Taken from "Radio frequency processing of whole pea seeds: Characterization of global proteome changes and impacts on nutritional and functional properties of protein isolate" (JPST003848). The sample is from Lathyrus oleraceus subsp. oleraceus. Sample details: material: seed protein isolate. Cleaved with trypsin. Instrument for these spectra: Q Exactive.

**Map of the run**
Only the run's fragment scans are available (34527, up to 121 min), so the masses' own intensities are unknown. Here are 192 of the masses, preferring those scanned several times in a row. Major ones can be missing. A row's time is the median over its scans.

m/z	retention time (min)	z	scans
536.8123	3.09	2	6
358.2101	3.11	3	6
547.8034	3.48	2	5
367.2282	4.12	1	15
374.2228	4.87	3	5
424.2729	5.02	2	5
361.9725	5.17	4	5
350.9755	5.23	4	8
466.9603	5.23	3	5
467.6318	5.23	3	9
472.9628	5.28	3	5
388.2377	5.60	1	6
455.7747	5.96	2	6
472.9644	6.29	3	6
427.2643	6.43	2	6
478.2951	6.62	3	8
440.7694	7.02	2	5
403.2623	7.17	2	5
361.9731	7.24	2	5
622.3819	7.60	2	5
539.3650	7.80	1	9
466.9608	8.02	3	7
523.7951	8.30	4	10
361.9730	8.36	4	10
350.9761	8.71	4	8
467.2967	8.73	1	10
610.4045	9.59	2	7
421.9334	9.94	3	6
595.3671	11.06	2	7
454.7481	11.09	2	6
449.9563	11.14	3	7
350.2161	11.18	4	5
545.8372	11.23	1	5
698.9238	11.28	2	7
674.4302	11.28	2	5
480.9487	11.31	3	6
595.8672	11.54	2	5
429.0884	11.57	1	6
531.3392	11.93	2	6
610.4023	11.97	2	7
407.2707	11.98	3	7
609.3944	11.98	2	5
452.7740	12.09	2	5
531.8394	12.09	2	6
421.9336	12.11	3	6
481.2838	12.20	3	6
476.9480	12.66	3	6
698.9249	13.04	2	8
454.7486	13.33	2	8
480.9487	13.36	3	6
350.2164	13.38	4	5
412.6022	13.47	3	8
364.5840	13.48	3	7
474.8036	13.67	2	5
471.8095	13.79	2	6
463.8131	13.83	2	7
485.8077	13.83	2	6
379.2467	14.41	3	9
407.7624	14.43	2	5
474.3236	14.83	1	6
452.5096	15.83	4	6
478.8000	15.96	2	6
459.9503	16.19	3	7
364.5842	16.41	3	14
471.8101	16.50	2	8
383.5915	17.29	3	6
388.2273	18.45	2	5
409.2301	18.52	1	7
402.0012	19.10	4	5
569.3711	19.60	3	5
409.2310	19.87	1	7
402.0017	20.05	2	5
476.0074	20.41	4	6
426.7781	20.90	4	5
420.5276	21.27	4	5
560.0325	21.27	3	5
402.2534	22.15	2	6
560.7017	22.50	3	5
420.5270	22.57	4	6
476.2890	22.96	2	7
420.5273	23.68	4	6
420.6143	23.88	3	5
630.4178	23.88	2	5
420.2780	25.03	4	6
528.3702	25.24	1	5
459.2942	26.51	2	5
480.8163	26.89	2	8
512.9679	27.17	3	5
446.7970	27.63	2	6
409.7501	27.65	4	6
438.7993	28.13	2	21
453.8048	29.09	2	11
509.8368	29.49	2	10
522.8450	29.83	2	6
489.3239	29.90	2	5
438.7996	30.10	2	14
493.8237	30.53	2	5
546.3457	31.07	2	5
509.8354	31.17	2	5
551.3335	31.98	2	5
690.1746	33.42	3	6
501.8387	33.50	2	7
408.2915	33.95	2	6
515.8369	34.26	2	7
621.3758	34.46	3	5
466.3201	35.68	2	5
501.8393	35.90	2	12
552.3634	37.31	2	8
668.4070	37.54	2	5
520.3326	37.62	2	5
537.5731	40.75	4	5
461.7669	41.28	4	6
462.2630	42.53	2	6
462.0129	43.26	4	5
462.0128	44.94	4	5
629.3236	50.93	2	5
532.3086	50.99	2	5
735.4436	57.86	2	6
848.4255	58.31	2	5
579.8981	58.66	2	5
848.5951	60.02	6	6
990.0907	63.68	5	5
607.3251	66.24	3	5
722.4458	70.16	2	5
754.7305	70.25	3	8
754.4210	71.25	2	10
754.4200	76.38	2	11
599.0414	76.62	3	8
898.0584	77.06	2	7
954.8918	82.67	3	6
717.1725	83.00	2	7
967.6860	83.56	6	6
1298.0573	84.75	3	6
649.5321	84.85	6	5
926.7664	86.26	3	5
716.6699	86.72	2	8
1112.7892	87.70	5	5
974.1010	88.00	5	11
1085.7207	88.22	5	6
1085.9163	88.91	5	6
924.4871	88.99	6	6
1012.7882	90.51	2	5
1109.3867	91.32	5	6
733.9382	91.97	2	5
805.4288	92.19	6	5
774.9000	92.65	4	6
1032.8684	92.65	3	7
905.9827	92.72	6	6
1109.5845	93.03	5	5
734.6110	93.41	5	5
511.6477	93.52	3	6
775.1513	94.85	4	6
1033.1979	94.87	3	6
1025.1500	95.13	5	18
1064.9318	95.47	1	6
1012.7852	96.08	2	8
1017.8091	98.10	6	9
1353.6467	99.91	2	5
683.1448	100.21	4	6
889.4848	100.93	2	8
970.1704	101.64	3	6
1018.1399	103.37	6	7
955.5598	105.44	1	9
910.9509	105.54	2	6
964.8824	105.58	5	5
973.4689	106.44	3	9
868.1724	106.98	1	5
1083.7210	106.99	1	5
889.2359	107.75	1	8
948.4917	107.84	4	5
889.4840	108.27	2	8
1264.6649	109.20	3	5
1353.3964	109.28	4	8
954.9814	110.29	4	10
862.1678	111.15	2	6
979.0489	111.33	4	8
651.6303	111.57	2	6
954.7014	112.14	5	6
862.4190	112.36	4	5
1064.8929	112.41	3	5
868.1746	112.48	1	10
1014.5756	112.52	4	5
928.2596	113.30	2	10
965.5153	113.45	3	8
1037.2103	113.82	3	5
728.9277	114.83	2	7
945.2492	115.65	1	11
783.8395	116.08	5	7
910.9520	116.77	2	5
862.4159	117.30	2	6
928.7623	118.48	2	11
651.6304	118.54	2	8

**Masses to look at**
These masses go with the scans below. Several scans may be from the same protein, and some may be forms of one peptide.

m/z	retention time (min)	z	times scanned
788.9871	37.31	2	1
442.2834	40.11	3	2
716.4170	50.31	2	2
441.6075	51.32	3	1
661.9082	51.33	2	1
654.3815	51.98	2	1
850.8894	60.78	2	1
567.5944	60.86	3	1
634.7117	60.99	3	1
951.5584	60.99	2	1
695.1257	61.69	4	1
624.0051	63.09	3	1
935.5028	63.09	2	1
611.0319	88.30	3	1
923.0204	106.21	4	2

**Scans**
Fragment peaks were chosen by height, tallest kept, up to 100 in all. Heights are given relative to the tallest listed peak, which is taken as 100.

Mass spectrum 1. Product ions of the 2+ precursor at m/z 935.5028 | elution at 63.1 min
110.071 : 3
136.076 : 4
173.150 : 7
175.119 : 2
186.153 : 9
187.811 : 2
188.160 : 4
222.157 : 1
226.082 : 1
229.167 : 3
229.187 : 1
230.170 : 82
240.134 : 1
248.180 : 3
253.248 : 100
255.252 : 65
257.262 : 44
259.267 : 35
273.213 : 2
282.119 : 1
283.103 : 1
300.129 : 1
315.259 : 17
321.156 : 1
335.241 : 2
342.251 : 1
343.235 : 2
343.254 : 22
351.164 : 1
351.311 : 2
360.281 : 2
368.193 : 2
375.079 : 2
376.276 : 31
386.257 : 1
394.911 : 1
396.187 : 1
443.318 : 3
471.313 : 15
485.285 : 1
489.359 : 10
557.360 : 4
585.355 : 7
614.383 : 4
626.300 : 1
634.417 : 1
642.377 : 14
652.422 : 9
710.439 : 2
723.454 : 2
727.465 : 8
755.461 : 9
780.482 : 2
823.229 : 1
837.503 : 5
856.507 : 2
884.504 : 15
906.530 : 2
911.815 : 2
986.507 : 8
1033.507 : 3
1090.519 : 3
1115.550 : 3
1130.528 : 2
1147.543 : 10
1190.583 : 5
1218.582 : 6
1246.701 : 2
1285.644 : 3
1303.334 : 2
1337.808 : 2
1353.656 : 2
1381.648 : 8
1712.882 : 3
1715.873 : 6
Peak labels: 376.276 y1 +K[+229.1629], 489.359 y2 +I, 652.422 y3 +Y, 723.454 y4 +A, 780.482 y5 +G, 837.503 y6 +G, 986.507 y7 +C[+45.9877], 1115.550 y8 +E, 1285.644 y10 +GL, 343.254 b1 +[+229.1629]-L, 471.313 b2 +Q, 585.355 b3 +N, 642.377 b4 +G, 755.461 b5 +L, 884.504 b6 +E, 1033.507 b7 +C[+45.9877], 1090.519 b8 +G, 1147.543 b9 +G, 1218.582 b10 +A, 1381.648 b11 +Y, 634.417 y3-H2O, 315.259 a1, 443.318 a2, 557.360 a3, 614.383 a4, 727.465 a5, 856.507 a6, 1190.583 a10, 1353.656 a11, 300.129 int. QNG, 136.076 Imm-Y, 230.170 tag ion
Proposed peptide: [+229.1629]-LQNGLEC[+45.9877]GGAYIK[+229.1629] [fairly confident, 90%]

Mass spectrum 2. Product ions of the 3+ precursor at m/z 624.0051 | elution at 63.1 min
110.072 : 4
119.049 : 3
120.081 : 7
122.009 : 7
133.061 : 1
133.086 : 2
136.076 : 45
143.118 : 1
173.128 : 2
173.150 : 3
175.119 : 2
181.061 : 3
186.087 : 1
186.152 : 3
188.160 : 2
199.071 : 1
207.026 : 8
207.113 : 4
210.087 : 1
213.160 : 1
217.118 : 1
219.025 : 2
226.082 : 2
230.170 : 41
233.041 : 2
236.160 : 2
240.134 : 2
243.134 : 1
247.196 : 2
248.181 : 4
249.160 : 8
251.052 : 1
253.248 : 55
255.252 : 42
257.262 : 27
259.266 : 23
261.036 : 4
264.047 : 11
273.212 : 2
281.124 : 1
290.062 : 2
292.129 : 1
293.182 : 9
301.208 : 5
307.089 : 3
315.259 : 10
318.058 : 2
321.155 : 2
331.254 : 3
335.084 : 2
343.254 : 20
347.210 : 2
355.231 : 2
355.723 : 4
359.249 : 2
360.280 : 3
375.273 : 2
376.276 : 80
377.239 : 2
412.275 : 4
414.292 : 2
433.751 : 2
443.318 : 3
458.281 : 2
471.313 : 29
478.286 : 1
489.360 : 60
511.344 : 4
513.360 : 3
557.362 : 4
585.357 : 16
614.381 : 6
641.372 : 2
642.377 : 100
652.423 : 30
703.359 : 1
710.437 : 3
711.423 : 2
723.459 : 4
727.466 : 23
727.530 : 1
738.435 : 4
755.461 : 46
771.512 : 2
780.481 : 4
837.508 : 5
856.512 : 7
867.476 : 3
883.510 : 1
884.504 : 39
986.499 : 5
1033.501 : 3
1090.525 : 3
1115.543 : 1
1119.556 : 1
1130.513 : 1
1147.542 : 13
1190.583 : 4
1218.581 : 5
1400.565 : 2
Same neutral mass as scan 1, in a different charge state and at about the same time. Recurring here: that scan's y1, y2, y3, y4, y5, y6, y7 and y8.
Peak labels: 376.276 y1 +K[+229.1629], 489.360 y2 +I, 652.423 y3 +Y, 723.459 y4 +A, 780.481 y5 +G, 837.508 y6 +G, 986.499 y7 +C[+45.9877], 1115.543 y8 +E, 343.254 b1 +[+229.1629]-L, 471.313 b2 +Q, 585.357 b3 +N, 642.377 b4 +G, 755.461 b5 +L, 884.504 b6 +E, 1033.501 b7 +C[+45.9877], 1090.525 b8 +G, 1147.542 b9 +G, 1218.581 b10 +A, 359.249 y1-NH3, 738.435 b5-NH3, 867.476 b6-NH3, 1130.513 b9-NH3, 315.259 a1, 443.318 a2, 557.362 a3, 614.381 a4, 727.466 a5, 856.512 a6, 1119.556 a9, 1190.583 a10, 186.087 int. GGA, 207.026 int. C[+45.9877]G, 243.134 int. LE, 264.047 int. C[+45.9877]GG, 292.129 int. GAY, 335.084 int. C[+45.9877]GGA, 136.076 Imm-Y, 230.170 tag ion
Proposed peptide: [+229.1629]-LQNGLEC[+45.9877]GGAYIK[+229.1629] [fairly confident, 90%]

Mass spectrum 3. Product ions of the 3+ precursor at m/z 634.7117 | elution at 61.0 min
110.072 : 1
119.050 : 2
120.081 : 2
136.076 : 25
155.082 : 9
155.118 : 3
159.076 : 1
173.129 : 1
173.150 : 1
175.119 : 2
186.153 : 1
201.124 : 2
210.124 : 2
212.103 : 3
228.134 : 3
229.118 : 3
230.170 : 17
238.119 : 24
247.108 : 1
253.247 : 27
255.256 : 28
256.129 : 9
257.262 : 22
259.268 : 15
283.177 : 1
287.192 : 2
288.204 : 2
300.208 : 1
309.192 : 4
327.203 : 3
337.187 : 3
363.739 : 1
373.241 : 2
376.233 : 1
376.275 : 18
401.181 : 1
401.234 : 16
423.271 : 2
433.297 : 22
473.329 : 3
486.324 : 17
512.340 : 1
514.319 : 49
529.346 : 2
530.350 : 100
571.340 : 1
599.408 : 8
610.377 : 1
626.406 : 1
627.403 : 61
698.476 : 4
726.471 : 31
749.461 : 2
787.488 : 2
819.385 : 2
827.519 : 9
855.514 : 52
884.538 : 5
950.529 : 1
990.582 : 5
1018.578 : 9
Peak labels: 376.275 y1 +K[TMT6plex], 433.297 y2 +G, 530.350 y3 +P, 787.488 y6 +GTV, 884.538 y7 +P, 287.192 b1 +[TMT6plex]-G, 401.234 b2 +N, 514.319 b3 +L, 627.403 b4 +I, 726.471 b5 +V, 855.514 b6 +E, 1018.578 b7 +Y, 512.340 y3-H2O, 610.377 b4-NH3, 373.241 a2, 486.324 a3, 599.408 a4, 698.476 a5, 827.519 a6, 990.582 a7, 155.082 int. PG, 159.076 int. GT, 173.129 int. TV-CO, 201.124 int. TV, 228.134 int. NL, 229.118 int. VE, 238.119 int. PGT-H2O, 256.129 int. PGT, 136.076 Imm-Y, 230.170 tag ion
Proposed peptide: [TMT6plex]-GNLIVEYPGTVPGK[TMT6plex] [confident, 99%]

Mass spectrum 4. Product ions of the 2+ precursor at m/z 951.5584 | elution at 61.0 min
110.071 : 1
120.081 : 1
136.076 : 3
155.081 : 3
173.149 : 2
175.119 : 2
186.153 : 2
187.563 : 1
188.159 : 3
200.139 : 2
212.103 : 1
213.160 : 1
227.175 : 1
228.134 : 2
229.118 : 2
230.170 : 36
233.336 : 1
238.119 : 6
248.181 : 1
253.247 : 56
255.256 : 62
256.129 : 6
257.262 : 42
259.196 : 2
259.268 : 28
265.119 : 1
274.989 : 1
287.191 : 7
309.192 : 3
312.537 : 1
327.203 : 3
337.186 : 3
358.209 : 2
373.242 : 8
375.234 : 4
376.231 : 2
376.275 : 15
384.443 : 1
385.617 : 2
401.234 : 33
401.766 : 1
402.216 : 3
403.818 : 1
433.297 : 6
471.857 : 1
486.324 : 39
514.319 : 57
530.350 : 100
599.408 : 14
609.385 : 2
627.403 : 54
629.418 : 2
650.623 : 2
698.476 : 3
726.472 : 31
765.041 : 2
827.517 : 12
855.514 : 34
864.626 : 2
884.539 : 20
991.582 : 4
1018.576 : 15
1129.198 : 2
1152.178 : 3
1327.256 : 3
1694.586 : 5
Same neutral mass as scan 3, at another charge and at about the same time. The peaks in common include that scan's b4, b5, b6, b7, y1, y2, y3 and y7.
Peak labels: 376.275 y1 +K[TMT6plex], 433.297 y2 +G, 530.350 y3 +P, 629.418 y4 +V, 884.539 y7 +PGT, 287.191 b1 +[TMT6plex]-G, 401.234 b2 +N, 514.319 b3 +L, 627.403 b4 +I, 726.472 b5 +V, 855.514 b6 +E, 1018.576 b7 +Y, 259.196 a1, 373.242 a2, 486.324 a3, 599.408 a4, 698.476 a5, 827.517 a6, 155.081 int. PG, 200.139 int. NL-CO, 213.160 int. IV, 227.175 int. LI, 228.134 int. NL, 229.118 int. VE, 238.119 int. PGT-H2O, 256.129 int. PGT, 136.076 Imm-Y, 230.170 tag ion
Proposed peptide: [TMT6plex]-GNLIVEYPGTVPGK[TMT6plex] [confident, 98%]

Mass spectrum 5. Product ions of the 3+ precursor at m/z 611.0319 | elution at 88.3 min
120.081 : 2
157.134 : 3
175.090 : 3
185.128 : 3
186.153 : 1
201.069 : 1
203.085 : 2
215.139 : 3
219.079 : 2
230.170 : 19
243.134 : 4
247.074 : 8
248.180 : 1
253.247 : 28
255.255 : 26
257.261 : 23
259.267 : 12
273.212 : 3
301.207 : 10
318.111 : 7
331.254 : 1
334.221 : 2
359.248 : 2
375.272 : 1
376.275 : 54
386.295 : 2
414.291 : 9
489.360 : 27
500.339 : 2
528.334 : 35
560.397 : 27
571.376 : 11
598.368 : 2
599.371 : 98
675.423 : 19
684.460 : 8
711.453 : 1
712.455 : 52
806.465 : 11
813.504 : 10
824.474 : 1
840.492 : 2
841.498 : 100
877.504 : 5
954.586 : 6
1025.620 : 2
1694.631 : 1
Peak labels: 376.275 y1 +K[TMT6plex], 489.360 y2 +I, 560.397 y3 +A, 675.423 y4 +D, 806.465 y5 +M, 877.504 y6 +A, 301.207 b1 +[TMT6plex]-A, 414.291 b2 +I, 528.334 b3 +N, 599.371 b4 +A, 712.455 b5 +L, 841.498 b6 +E, 954.586 b7 +L, 1025.620 b8 +A, 359.248 y1-NH3, 824.474 b6-NH3, 273.212 a1, 386.295 a2, 500.339 a3, 571.376 a4, 684.460 a5, 813.504 a6, 157.134 int. AL-CO, 175.090 int. AM-CO, 185.128 int. AL, 203.085 int. AM, 215.139 int. LE-CO, 219.079 int. MD-CO, 243.134 int. LE, 247.074 int. MD, 318.111 int. AMD, 230.170 tag ion
Proposed peptide: [TMT6plex]-AINALELAMDAIK[TMT6plex] [confident, 99%]

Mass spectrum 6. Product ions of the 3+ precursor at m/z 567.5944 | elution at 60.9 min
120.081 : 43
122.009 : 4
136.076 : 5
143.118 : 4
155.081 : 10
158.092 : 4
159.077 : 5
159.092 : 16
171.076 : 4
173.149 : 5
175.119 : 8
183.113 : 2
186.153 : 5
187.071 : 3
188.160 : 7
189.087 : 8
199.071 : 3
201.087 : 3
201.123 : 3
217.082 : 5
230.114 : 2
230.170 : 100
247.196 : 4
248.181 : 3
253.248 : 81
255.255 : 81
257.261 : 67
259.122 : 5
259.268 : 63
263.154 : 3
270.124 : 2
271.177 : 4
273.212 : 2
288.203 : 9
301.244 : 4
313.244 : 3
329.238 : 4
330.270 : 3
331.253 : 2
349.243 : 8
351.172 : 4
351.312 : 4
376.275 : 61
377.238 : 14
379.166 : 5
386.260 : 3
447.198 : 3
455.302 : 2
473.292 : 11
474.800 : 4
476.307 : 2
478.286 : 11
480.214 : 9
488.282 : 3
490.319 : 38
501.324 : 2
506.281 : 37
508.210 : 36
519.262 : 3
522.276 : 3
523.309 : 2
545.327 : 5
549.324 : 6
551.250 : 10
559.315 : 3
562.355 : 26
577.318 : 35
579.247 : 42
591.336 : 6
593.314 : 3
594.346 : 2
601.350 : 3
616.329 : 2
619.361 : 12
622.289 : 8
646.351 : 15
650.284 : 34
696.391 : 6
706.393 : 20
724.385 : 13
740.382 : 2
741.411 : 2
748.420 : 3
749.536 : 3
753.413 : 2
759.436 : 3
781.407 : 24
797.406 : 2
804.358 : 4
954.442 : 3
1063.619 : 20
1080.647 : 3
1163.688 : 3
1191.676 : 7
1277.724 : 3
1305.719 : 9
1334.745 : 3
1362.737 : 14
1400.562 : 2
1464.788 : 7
Peak labels: 376.275 y1 +K[+229.1629], 562.355 y2 +W, 748.420 y4 +GE, 954.442 y6 +GC[+45.9877], 379.166 b1 +[+229.1629]-C[+45.9877], 508.210 b2 +E, 579.247 b3 +A, 650.284 b4 +A, 804.358 b6 +PG, 545.327 y2-NH3, 351.172 a1, 480.214 a2, 551.250 a3, 622.289 a4, 159.092 Imm-W, 230.170 tag ion
Proposed peptide: [+229.1629]-C[+45.9877]EAAPGC[+45.9877]GEWK[+229.1629] [fairly confident, 90%]

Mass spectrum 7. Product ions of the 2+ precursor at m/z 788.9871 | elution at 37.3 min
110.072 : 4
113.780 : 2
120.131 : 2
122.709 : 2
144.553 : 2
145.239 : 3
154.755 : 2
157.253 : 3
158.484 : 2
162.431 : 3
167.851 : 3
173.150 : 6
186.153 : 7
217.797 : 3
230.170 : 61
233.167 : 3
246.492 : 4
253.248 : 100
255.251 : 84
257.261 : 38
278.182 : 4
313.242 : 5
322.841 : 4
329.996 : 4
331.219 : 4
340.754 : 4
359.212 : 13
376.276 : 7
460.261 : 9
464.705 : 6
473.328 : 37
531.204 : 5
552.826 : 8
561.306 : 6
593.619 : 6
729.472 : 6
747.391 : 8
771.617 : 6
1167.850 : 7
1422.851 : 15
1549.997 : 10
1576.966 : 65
Peak labels: 376.276 y1 +K[TMT6plex], 473.328 y2 +P, 359.212 b1 +[TMT6plex]-E, 460.261 b2 +T, 561.306 b3 +T, 747.391 b4 +W, 552.826 b5++ +K[TMT6plex], 331.219 a1, 1576.966 p, 230.170 tag ion
Proposed peptide: [TMT6plex]-ETTWK[TMT6plex]PK[TMT6plex] [confident, 98%]

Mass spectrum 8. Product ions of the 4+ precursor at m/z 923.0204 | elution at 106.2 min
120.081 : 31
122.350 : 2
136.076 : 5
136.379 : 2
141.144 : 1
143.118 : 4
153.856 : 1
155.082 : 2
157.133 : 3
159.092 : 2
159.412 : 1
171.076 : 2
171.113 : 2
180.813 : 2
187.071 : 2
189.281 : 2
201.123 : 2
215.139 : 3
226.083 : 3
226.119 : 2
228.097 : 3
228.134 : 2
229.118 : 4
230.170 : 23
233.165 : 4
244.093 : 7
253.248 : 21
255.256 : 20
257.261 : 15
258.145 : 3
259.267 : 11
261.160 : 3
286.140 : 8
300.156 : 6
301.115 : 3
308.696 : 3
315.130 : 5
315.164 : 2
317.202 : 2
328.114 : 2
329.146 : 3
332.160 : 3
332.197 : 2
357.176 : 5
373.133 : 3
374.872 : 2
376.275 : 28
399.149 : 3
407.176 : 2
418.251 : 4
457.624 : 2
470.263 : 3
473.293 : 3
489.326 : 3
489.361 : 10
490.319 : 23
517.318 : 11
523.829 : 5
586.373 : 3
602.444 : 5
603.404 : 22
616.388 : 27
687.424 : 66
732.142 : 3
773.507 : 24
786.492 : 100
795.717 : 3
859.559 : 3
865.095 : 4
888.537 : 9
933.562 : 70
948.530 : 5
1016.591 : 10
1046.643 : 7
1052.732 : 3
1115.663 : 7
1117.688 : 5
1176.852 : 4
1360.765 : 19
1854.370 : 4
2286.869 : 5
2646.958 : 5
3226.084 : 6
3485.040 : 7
Peak labels: 376.275 y1 +K[TMT6plex], 490.319 y2 +N, 603.404 y3 +L, 773.507 y5 +GL, 888.537 y6 +D, 1016.591 y7 +Q, 1115.663 y8 +V, 317.202 b1 +[TMT6plex]-S, 418.251 b2 +T, 517.318 b3 +V, 616.388 b4 +V, 687.424 b5 +A, 786.492 b6 +V, 933.562 b7 +F, 1046.643 b8 +I, 1117.688 b9 +A, 1360.765 b11 +NE, 473.293 y2-NH3, 586.373 y3-NH3, 489.326 a3, 143.118 int. VA-CO, 171.113 int. VA, 187.071 int. DA, 201.123 int. TV, 215.139 int. IT, 226.083 int. NE-H2O, 228.134 int. VQ, 229.118 int. ID, 233.165 int. FI-CO, 244.093 int. NE, 258.145 int. TGV, 261.160 int. FI, 286.140 int. GID, 300.156 int. IDA, 301.115 int. QDG, 315.130 int. ANE, 315.164 int. TGVG, 332.197 int. FIA, 357.176 int. GIDA, 373.133 int. NEE, 120.081 Imm-F, 230.170 tag ion
Proposed peptide: [TMT6plex]-STVVAVFIANEESSAITGVGIDALVQDGLLNK[TMT6plex] [confident, 99%]

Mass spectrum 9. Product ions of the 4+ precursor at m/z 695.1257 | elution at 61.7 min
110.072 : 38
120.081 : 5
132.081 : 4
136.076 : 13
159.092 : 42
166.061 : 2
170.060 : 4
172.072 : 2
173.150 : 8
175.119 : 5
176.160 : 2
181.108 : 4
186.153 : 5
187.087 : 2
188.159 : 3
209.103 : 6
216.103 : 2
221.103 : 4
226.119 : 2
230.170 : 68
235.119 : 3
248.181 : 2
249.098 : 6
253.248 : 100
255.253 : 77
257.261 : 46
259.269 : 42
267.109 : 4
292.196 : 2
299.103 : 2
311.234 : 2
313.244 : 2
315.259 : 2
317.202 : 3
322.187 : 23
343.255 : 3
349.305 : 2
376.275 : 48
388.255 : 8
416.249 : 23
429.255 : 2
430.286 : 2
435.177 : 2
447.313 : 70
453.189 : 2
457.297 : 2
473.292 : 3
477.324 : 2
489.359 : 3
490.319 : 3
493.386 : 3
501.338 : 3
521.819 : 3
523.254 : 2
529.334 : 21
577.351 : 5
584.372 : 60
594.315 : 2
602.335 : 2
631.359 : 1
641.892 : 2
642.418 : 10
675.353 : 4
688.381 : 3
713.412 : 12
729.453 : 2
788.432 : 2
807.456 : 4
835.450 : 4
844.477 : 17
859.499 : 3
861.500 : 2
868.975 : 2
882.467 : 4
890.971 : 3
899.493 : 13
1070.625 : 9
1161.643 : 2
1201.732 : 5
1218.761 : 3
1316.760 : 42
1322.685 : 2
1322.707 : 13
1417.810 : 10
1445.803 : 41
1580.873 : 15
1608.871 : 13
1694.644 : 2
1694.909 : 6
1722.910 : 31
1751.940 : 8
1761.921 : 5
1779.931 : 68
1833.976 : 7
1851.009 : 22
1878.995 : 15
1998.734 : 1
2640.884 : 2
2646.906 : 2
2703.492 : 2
Peak labels: 376.275 y1 +K[TMT6plex], 447.313 y2 +A, 584.372 y3 +H, 713.412 y4 +E, 899.493 y5 +W, 416.249 b1 +[TMT6plex]-W, 529.334 b2 +I, 642.418 b3 +L, 729.453 b4 +S, 844.477 b5 +D, 1201.732 b6 +K[TMT6plex], 1316.760 b7 +D, 1445.803 b8 +E, 1608.871 b9 +Y, 1722.910 b10 +N, 1779.931 b11 +G, 1878.995 b12 +V, 430.286 y2-NH3, 882.467 y5-NH3, 1761.921 b11-H2O, 388.255 a1, 501.338 a2, 1417.810 a8, 1580.873 a9, 1694.909 a10, 1751.940 a11, 1851.009 a12, 172.072 int. NG, 181.108 int. HA-CO, 209.103 int. HA, 249.098 int. EH-H2O, 267.109 int. EH, 435.177 int. WEH-H2O, 453.189 int. WEH, 473.292 int. DK[TMT6plex], 602.335 int. K[TMT6plex]DE, 675.353 int. SDK[TMT6plex]D, 110.072 Imm-H, 136.076 Imm-Y, 159.092 Imm-W, 230.170 tag ion
Proposed peptide: [TMT6plex]-WILSDK[TMT6plex]DEYNGVWEHAK[TMT6plex] [confident, 99%]

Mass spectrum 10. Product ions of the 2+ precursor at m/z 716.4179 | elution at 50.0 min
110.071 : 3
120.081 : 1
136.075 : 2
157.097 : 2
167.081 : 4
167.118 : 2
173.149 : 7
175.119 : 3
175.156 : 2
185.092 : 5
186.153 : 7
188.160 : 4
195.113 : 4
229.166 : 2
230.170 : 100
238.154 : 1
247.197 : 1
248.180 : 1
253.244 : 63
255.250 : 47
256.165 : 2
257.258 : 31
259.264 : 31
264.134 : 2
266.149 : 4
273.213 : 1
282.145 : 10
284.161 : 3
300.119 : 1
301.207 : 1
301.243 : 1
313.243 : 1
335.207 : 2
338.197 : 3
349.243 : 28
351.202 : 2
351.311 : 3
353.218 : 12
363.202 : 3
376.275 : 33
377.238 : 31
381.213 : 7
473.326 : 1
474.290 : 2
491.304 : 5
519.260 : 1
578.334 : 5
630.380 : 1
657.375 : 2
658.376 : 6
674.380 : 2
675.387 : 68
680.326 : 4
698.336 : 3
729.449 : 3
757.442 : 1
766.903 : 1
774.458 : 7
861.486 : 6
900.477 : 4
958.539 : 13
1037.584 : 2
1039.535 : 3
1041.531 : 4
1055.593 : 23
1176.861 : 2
Peak labels: 376.275 y1 +K[TMT6plex], 491.304 y2 +D, 578.334 y3 +S, 675.387 y4 +P, 338.197 y4++, 774.458 y5 +V, 861.486 y6 +S, 958.539 y7 +P, 1055.593 y8 +P, 377.238 b1 +[TMT6plex]-F, 474.290 b2 +P, 658.376 b4 +PS, 757.442 b5 +V, 657.375 y4-H2O, 1037.584 y8-H2O, 349.243 a1, 630.380 a4, 729.449 a5, 264.134 int. PPS-H2O, 266.149 int. PSV-H2O, 282.145 int. PPS, 284.161 int. PSV, 300.119 int. PSD, 381.213 int. PPSV, 120.081 Imm-F, 230.170 tag ion
Proposed peptide: [TMT6plex]-FPPSVPSDK[TMT6plex] [confident, 99%]

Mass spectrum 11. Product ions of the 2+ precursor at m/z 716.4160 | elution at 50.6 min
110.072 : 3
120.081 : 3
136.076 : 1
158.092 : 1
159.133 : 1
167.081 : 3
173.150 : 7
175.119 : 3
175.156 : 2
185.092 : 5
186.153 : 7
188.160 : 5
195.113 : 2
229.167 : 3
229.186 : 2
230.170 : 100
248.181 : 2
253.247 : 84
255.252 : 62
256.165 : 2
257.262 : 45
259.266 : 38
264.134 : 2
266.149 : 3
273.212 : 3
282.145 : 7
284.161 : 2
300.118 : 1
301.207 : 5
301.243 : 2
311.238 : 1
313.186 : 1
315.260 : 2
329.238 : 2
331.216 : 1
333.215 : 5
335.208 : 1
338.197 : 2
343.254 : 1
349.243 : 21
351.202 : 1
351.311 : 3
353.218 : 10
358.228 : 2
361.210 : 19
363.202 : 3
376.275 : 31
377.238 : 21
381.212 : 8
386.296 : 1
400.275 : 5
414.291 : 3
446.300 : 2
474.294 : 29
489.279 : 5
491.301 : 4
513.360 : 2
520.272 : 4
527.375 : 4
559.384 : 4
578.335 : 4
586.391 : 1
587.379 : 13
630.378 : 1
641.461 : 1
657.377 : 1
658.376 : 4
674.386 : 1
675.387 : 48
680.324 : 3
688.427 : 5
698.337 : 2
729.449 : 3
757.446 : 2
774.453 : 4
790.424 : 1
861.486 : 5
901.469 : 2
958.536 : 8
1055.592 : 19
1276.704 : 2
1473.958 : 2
Same precursor as scan 10. Shared peaks include scan 10's y2, y3, y4, y4++, y5, y6, y7 and y8.
Peak labels: 376.275 y1 +K[TMT6plex], 491.301 y2 +D, 578.335 y3 +S, 675.387 y4 +P, 338.197 y4++, 774.453 y5 +V, 861.486 y6 +S, 958.536 y7 +P, 1055.592 y8 +P, 377.238 b1 +[TMT6plex]-F, 474.294 b2 +P, 658.376 b4 +PS, 757.446 b5 +V, 657.377 y4-H2O, 349.243 a1, 446.300 a2, 630.378 a4, 729.449 a5, 264.134 int. PPS-H2O, 266.149 int. PSV-H2O, 282.145 int. PPS, 284.161 int. PSV, 300.118 int. PSD, 381.212 int. PPSV, 120.081 Imm-F, 230.170 tag ion
Proposed peptide: [TMT6plex]-FPPSVPSDK[TMT6plex] [confident, 99%]

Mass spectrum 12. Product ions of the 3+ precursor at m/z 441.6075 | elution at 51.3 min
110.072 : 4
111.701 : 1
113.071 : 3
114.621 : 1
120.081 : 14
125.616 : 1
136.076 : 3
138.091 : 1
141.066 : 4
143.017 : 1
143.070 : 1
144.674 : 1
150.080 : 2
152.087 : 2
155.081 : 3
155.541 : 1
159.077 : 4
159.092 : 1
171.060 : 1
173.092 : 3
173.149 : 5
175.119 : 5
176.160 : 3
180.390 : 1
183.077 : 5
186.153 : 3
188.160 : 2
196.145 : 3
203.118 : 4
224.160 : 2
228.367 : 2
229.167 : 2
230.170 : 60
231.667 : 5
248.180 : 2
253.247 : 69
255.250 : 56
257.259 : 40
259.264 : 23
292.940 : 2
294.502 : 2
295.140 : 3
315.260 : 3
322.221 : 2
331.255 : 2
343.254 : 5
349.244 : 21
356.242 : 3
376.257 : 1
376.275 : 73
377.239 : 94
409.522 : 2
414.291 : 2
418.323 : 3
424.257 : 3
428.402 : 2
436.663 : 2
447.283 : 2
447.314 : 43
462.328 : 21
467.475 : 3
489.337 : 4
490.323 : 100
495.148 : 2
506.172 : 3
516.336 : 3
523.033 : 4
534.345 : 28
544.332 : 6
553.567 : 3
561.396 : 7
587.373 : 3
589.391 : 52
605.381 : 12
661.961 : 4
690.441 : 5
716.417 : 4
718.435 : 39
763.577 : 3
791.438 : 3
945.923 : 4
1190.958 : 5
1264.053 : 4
Peak labels: 376.275 y1 +K[TMT6plex], 447.314 y2 +A, 224.160 y2++, 534.345 y3 +S, 605.381 y4 +A, 377.239 b1 +[TMT6plex]-F, 490.323 b2 +I, 589.391 b3 +V, 718.435 b4 +E, 516.336 y3-H2O, 587.373 y4-H2O, 716.417 y5-H2O, 349.244 a1, 462.328 a2, 561.396 a3, 690.441 a4, 141.066 int. AS-H2O, 159.077 int. AS, 120.081 Imm-F, 230.170 tag ion
Proposed peptide: [TMT6plex]-FIVEASAK[TMT6plex] [confident, 99%]

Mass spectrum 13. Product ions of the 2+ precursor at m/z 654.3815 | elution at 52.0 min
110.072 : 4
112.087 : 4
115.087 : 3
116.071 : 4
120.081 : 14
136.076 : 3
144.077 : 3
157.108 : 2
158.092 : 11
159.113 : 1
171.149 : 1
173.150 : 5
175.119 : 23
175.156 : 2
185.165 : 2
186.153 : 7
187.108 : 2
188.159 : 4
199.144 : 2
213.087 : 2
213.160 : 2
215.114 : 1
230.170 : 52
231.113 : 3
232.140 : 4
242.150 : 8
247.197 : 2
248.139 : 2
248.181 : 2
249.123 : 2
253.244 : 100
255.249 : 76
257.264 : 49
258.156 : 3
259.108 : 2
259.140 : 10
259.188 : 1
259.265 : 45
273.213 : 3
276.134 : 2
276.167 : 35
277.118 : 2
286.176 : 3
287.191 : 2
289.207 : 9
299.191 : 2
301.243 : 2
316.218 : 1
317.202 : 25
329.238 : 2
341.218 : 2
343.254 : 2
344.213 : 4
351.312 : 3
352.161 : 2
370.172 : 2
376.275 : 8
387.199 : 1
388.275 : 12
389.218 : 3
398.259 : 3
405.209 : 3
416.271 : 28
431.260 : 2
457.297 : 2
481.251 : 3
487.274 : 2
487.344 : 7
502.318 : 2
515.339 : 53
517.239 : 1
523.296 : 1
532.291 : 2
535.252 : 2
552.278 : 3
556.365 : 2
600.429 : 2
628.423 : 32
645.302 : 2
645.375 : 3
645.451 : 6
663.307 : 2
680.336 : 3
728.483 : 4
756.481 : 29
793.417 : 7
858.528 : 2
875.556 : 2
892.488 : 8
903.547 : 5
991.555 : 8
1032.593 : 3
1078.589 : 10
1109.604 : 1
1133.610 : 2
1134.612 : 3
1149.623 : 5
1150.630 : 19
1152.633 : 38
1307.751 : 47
Peak labels: 175.119 y1 +R, 276.167 y2 +T, 405.209 y3 +E, 552.278 y4 +F, 680.336 y5 +Q, 793.417 y6 +L, 892.488 y7 +V, 991.555 y8 +V, 317.202 b1 +[TMT6plex]-S, 416.271 b2 +V, 515.339 b3 +V, 628.423 b4 +L, 756.481 b5 +Q, 903.547 b6 +F, 1032.593 b7 +E, 157.108 y1-H2O, 158.092 y1-NH3, 258.156 y2-H2O, 259.140 y2-NH3, 387.199 y3-H2O, 535.252 y4-NH3, 663.307 y5-NH3, 487.274 y8-H2O++, 398.259 b2-H2O, 289.207 a1, 388.275 a2, 487.344 a3, 600.429 a4, 728.483 a5, 875.556 a6, 645.375 p-H2O++, 1307.751 p, 341.218 int. VLQ, 389.218 int. LQF, 112.087 Imm-R-NH3, 120.081 Imm-F, 230.170 tag ion
Proposed peptide: [TMT6plex]-SVVLQFETR [confident, 99%]

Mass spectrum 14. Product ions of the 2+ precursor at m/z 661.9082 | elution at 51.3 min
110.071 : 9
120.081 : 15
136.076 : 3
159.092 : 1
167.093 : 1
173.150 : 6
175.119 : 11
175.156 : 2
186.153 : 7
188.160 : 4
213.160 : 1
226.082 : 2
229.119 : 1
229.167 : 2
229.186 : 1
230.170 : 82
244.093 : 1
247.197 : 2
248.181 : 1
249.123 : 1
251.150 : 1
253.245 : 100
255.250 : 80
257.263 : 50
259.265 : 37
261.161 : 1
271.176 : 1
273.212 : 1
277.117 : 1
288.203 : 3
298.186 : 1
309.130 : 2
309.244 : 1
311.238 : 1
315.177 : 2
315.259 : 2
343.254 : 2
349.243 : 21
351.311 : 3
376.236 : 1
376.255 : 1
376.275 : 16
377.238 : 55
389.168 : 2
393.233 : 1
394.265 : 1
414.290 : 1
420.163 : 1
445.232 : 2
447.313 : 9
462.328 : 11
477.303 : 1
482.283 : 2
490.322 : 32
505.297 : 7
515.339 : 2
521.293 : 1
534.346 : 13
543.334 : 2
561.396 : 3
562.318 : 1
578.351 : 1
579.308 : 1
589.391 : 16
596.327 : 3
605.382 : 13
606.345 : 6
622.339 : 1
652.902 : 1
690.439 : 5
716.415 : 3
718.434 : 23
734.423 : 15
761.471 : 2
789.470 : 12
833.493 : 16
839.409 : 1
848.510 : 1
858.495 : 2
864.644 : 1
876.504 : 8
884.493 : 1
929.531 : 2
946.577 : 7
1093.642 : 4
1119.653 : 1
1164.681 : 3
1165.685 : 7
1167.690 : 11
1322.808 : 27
The same neutral mass as scan 12, at another charge and at about the same time. Shared peaks include scan 12's b1, b2, b3, b4, y1, y2, y3 and y4.
Peak labels: 376.275 y1 +K[TMT6plex], 447.313 y2 +A, 534.346 y3 +S, 605.382 y4 +A, 734.423 y5 +E, 833.493 y6 +V, 946.577 y7 +I, 377.238 b1 +[TMT6plex]-F, 490.322 b2 +I, 589.391 b3 +V, 718.434 b4 +E, 789.470 b5 +A, 876.504 b6 +S, 716.415 y5-H2O, 858.495 b6-H2O, 929.531 b7-H2O, 349.243 a1, 462.328 a2, 561.396 a3, 690.439 a4, 761.471 a5, 848.510 a6, 652.902 p-H2O++, 1322.808 p, 120.081 Imm-F, 230.170 tag ion
Proposed peptide: [TMT6plex]-FIVEASAK[TMT6plex] [confident, 99%]

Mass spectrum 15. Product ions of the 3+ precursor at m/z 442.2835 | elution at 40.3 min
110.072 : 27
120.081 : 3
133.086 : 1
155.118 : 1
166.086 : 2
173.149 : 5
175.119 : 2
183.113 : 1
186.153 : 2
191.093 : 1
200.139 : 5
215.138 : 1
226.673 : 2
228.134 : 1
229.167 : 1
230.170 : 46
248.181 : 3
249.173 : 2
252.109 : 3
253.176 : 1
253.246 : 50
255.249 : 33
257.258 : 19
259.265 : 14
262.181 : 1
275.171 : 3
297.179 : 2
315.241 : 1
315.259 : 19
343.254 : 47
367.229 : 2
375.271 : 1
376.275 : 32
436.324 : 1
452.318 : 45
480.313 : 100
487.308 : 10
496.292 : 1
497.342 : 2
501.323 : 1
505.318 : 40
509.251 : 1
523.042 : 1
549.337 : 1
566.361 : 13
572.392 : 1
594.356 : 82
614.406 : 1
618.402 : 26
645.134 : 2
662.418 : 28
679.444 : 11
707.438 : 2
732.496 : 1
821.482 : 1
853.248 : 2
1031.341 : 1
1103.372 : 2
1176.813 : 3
Peak labels: 376.275 y1 +K[TMT6plex], 505.318 y2 +E, 618.402 y3 +I, 343.254 b1 +[TMT6plex]-I, 480.313 b2 +H, 594.356 b3 +N, 707.438 b4 +I, 487.308 y2-H2O, 315.259 a1, 452.318 a2, 566.361 a3, 679.444 a4, 200.139 int. NI-CO, 228.134 int. NI, 252.109 int. HN, 110.072 Imm-H, 230.170 tag ion
Proposed peptide: [TMT6plex]-IHNIIEK[TMT6plex] [fairly confident, 90%]

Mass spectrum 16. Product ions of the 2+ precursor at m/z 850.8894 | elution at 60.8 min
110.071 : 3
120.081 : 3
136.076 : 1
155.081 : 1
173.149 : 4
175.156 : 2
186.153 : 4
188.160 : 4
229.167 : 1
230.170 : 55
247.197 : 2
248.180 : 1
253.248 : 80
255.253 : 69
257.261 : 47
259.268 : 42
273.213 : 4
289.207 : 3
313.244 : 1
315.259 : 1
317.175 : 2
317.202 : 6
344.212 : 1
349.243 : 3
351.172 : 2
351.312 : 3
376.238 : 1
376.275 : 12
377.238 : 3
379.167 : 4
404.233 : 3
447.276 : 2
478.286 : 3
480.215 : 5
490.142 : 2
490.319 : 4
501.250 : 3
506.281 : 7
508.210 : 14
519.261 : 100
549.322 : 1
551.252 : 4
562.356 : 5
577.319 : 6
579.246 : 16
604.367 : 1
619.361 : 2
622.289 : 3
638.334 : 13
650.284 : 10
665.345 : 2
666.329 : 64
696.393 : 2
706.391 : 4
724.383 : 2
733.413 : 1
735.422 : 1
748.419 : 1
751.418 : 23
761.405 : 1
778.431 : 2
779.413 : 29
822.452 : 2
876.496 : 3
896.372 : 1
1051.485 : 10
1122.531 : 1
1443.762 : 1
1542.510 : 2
Same neutral mass as scan 6, in a different charge state and at about the same time. The peaks in common include that scan's b1, b2, b3, b4, y1, y2 and y4.
Peak labels: 376.275 y1 +K[+229.1629], 562.356 y2 +W, 748.419 y4 +GE, 1051.485 y7 +PGC[+45.9877], 1122.531 y8 +A, 379.167 b1 +[+229.1629]-C[+45.9877], 508.210 b2 +E, 579.246 b3 +A, 650.284 b4 +A, 351.172 a1, 480.215 a2, 551.252 a3, 622.289 a4, 230.170 tag ion
Proposed peptide: [+229.1629]-C[+45.9877]EAAPGC[+45.9877]GEWK[+229.1629] [fairly confident, 90%]

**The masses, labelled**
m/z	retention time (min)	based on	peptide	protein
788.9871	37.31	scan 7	[TMT6plex]-ETTWK[TMT6plex]PK[TMT6plex]	Calnexin homolog (A0A9D4ZT44)
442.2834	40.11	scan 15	[TMT6plex]-IHNIIEK[TMT6plex]	Calnexin homolog (A0A9D4ZT44)
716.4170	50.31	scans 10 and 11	[TMT6plex]-FPPSVPSDK[TMT6plex]	Calnexin homolog (A0A9D4ZT44)
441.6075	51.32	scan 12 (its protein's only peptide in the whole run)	[TMT6plex]-FIVEASAK[TMT6plex]	Phenylcoumaran benzylic ether reductase Betv6 (A0A9D5BCX8) (rests on one peptide)
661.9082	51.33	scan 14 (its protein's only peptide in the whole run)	[TMT6plex]-FIVEASAK[TMT6plex]	Phenylcoumaran benzylic ether reductase Betv6 (A0A9D5BCX8) (rests on one peptide)
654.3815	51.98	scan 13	[TMT6plex]-SVVLQFETR	Calnexin homolog (A0A9D4ZT44)
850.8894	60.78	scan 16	[+229.1629]-C[+45.9877]EAAPGC[+45.9877]GEWK[+229.1629]	Calnexin homolog (A0A9D4ZT44)
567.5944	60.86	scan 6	[+229.1629]-C[+45.9877]EAAPGC[+45.9877]GEWK[+229.1629]	Calnexin homolog (A0A9D4ZT44)
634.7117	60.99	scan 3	[TMT6plex]-GNLIVEYPGTVPGK[TMT6plex]	Acetylornithine deacetylase (A0A9D4YHB1)
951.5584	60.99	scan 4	[TMT6plex]-GNLIVEYPGTVPGK[TMT6plex]	Acetylornithine deacetylase (A0A9D4YHB1)
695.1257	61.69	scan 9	[TMT6plex]-WILSDK[TMT6plex]DEYNGVWEHAK[TMT6plex]	Calnexin homolog (A0A9D4ZT44)
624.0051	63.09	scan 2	[+229.1629]-LQNGLEC[+45.9877]GGAYIK[+229.1629]	Calnexin homolog (A0A9D4ZT44)
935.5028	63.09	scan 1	[+229.1629]-LQNGLEC[+45.9877]GGAYIK[+229.1629]	Calnexin homolog (A0A9D4ZT44)
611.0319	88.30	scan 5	[TMT6plex]-AINALELAMDAIK[TMT6plex]	Acetylornithine deacetylase (A0A9D4YHB1)
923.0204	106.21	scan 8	[TMT6plex]-STVVAVFIANEESSAITGVGIDALVQDGLLNK[TMT6plex]	Acetylornithine deacetylase (A0A9D4YHB1)

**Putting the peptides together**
- Scans 1, 2, 6, 7, 9, 10, 11, 13, 15 and 16: 7 peptides of Calnexin homolog (KIW84_071049, A0A9D4ZT44). These scans cover residues 49-65, 99-120, 176-184, 313-323, 404-410 and 457-463 of its 539 residues.
- Scans 3, 4, 5 and 8: 3 peptides of Acetylornithine deacetylase (KIW84_025080, A0A9D4YHB1). These scans cover residues 79-92, 156-187 and 230-242 of its 438 residues.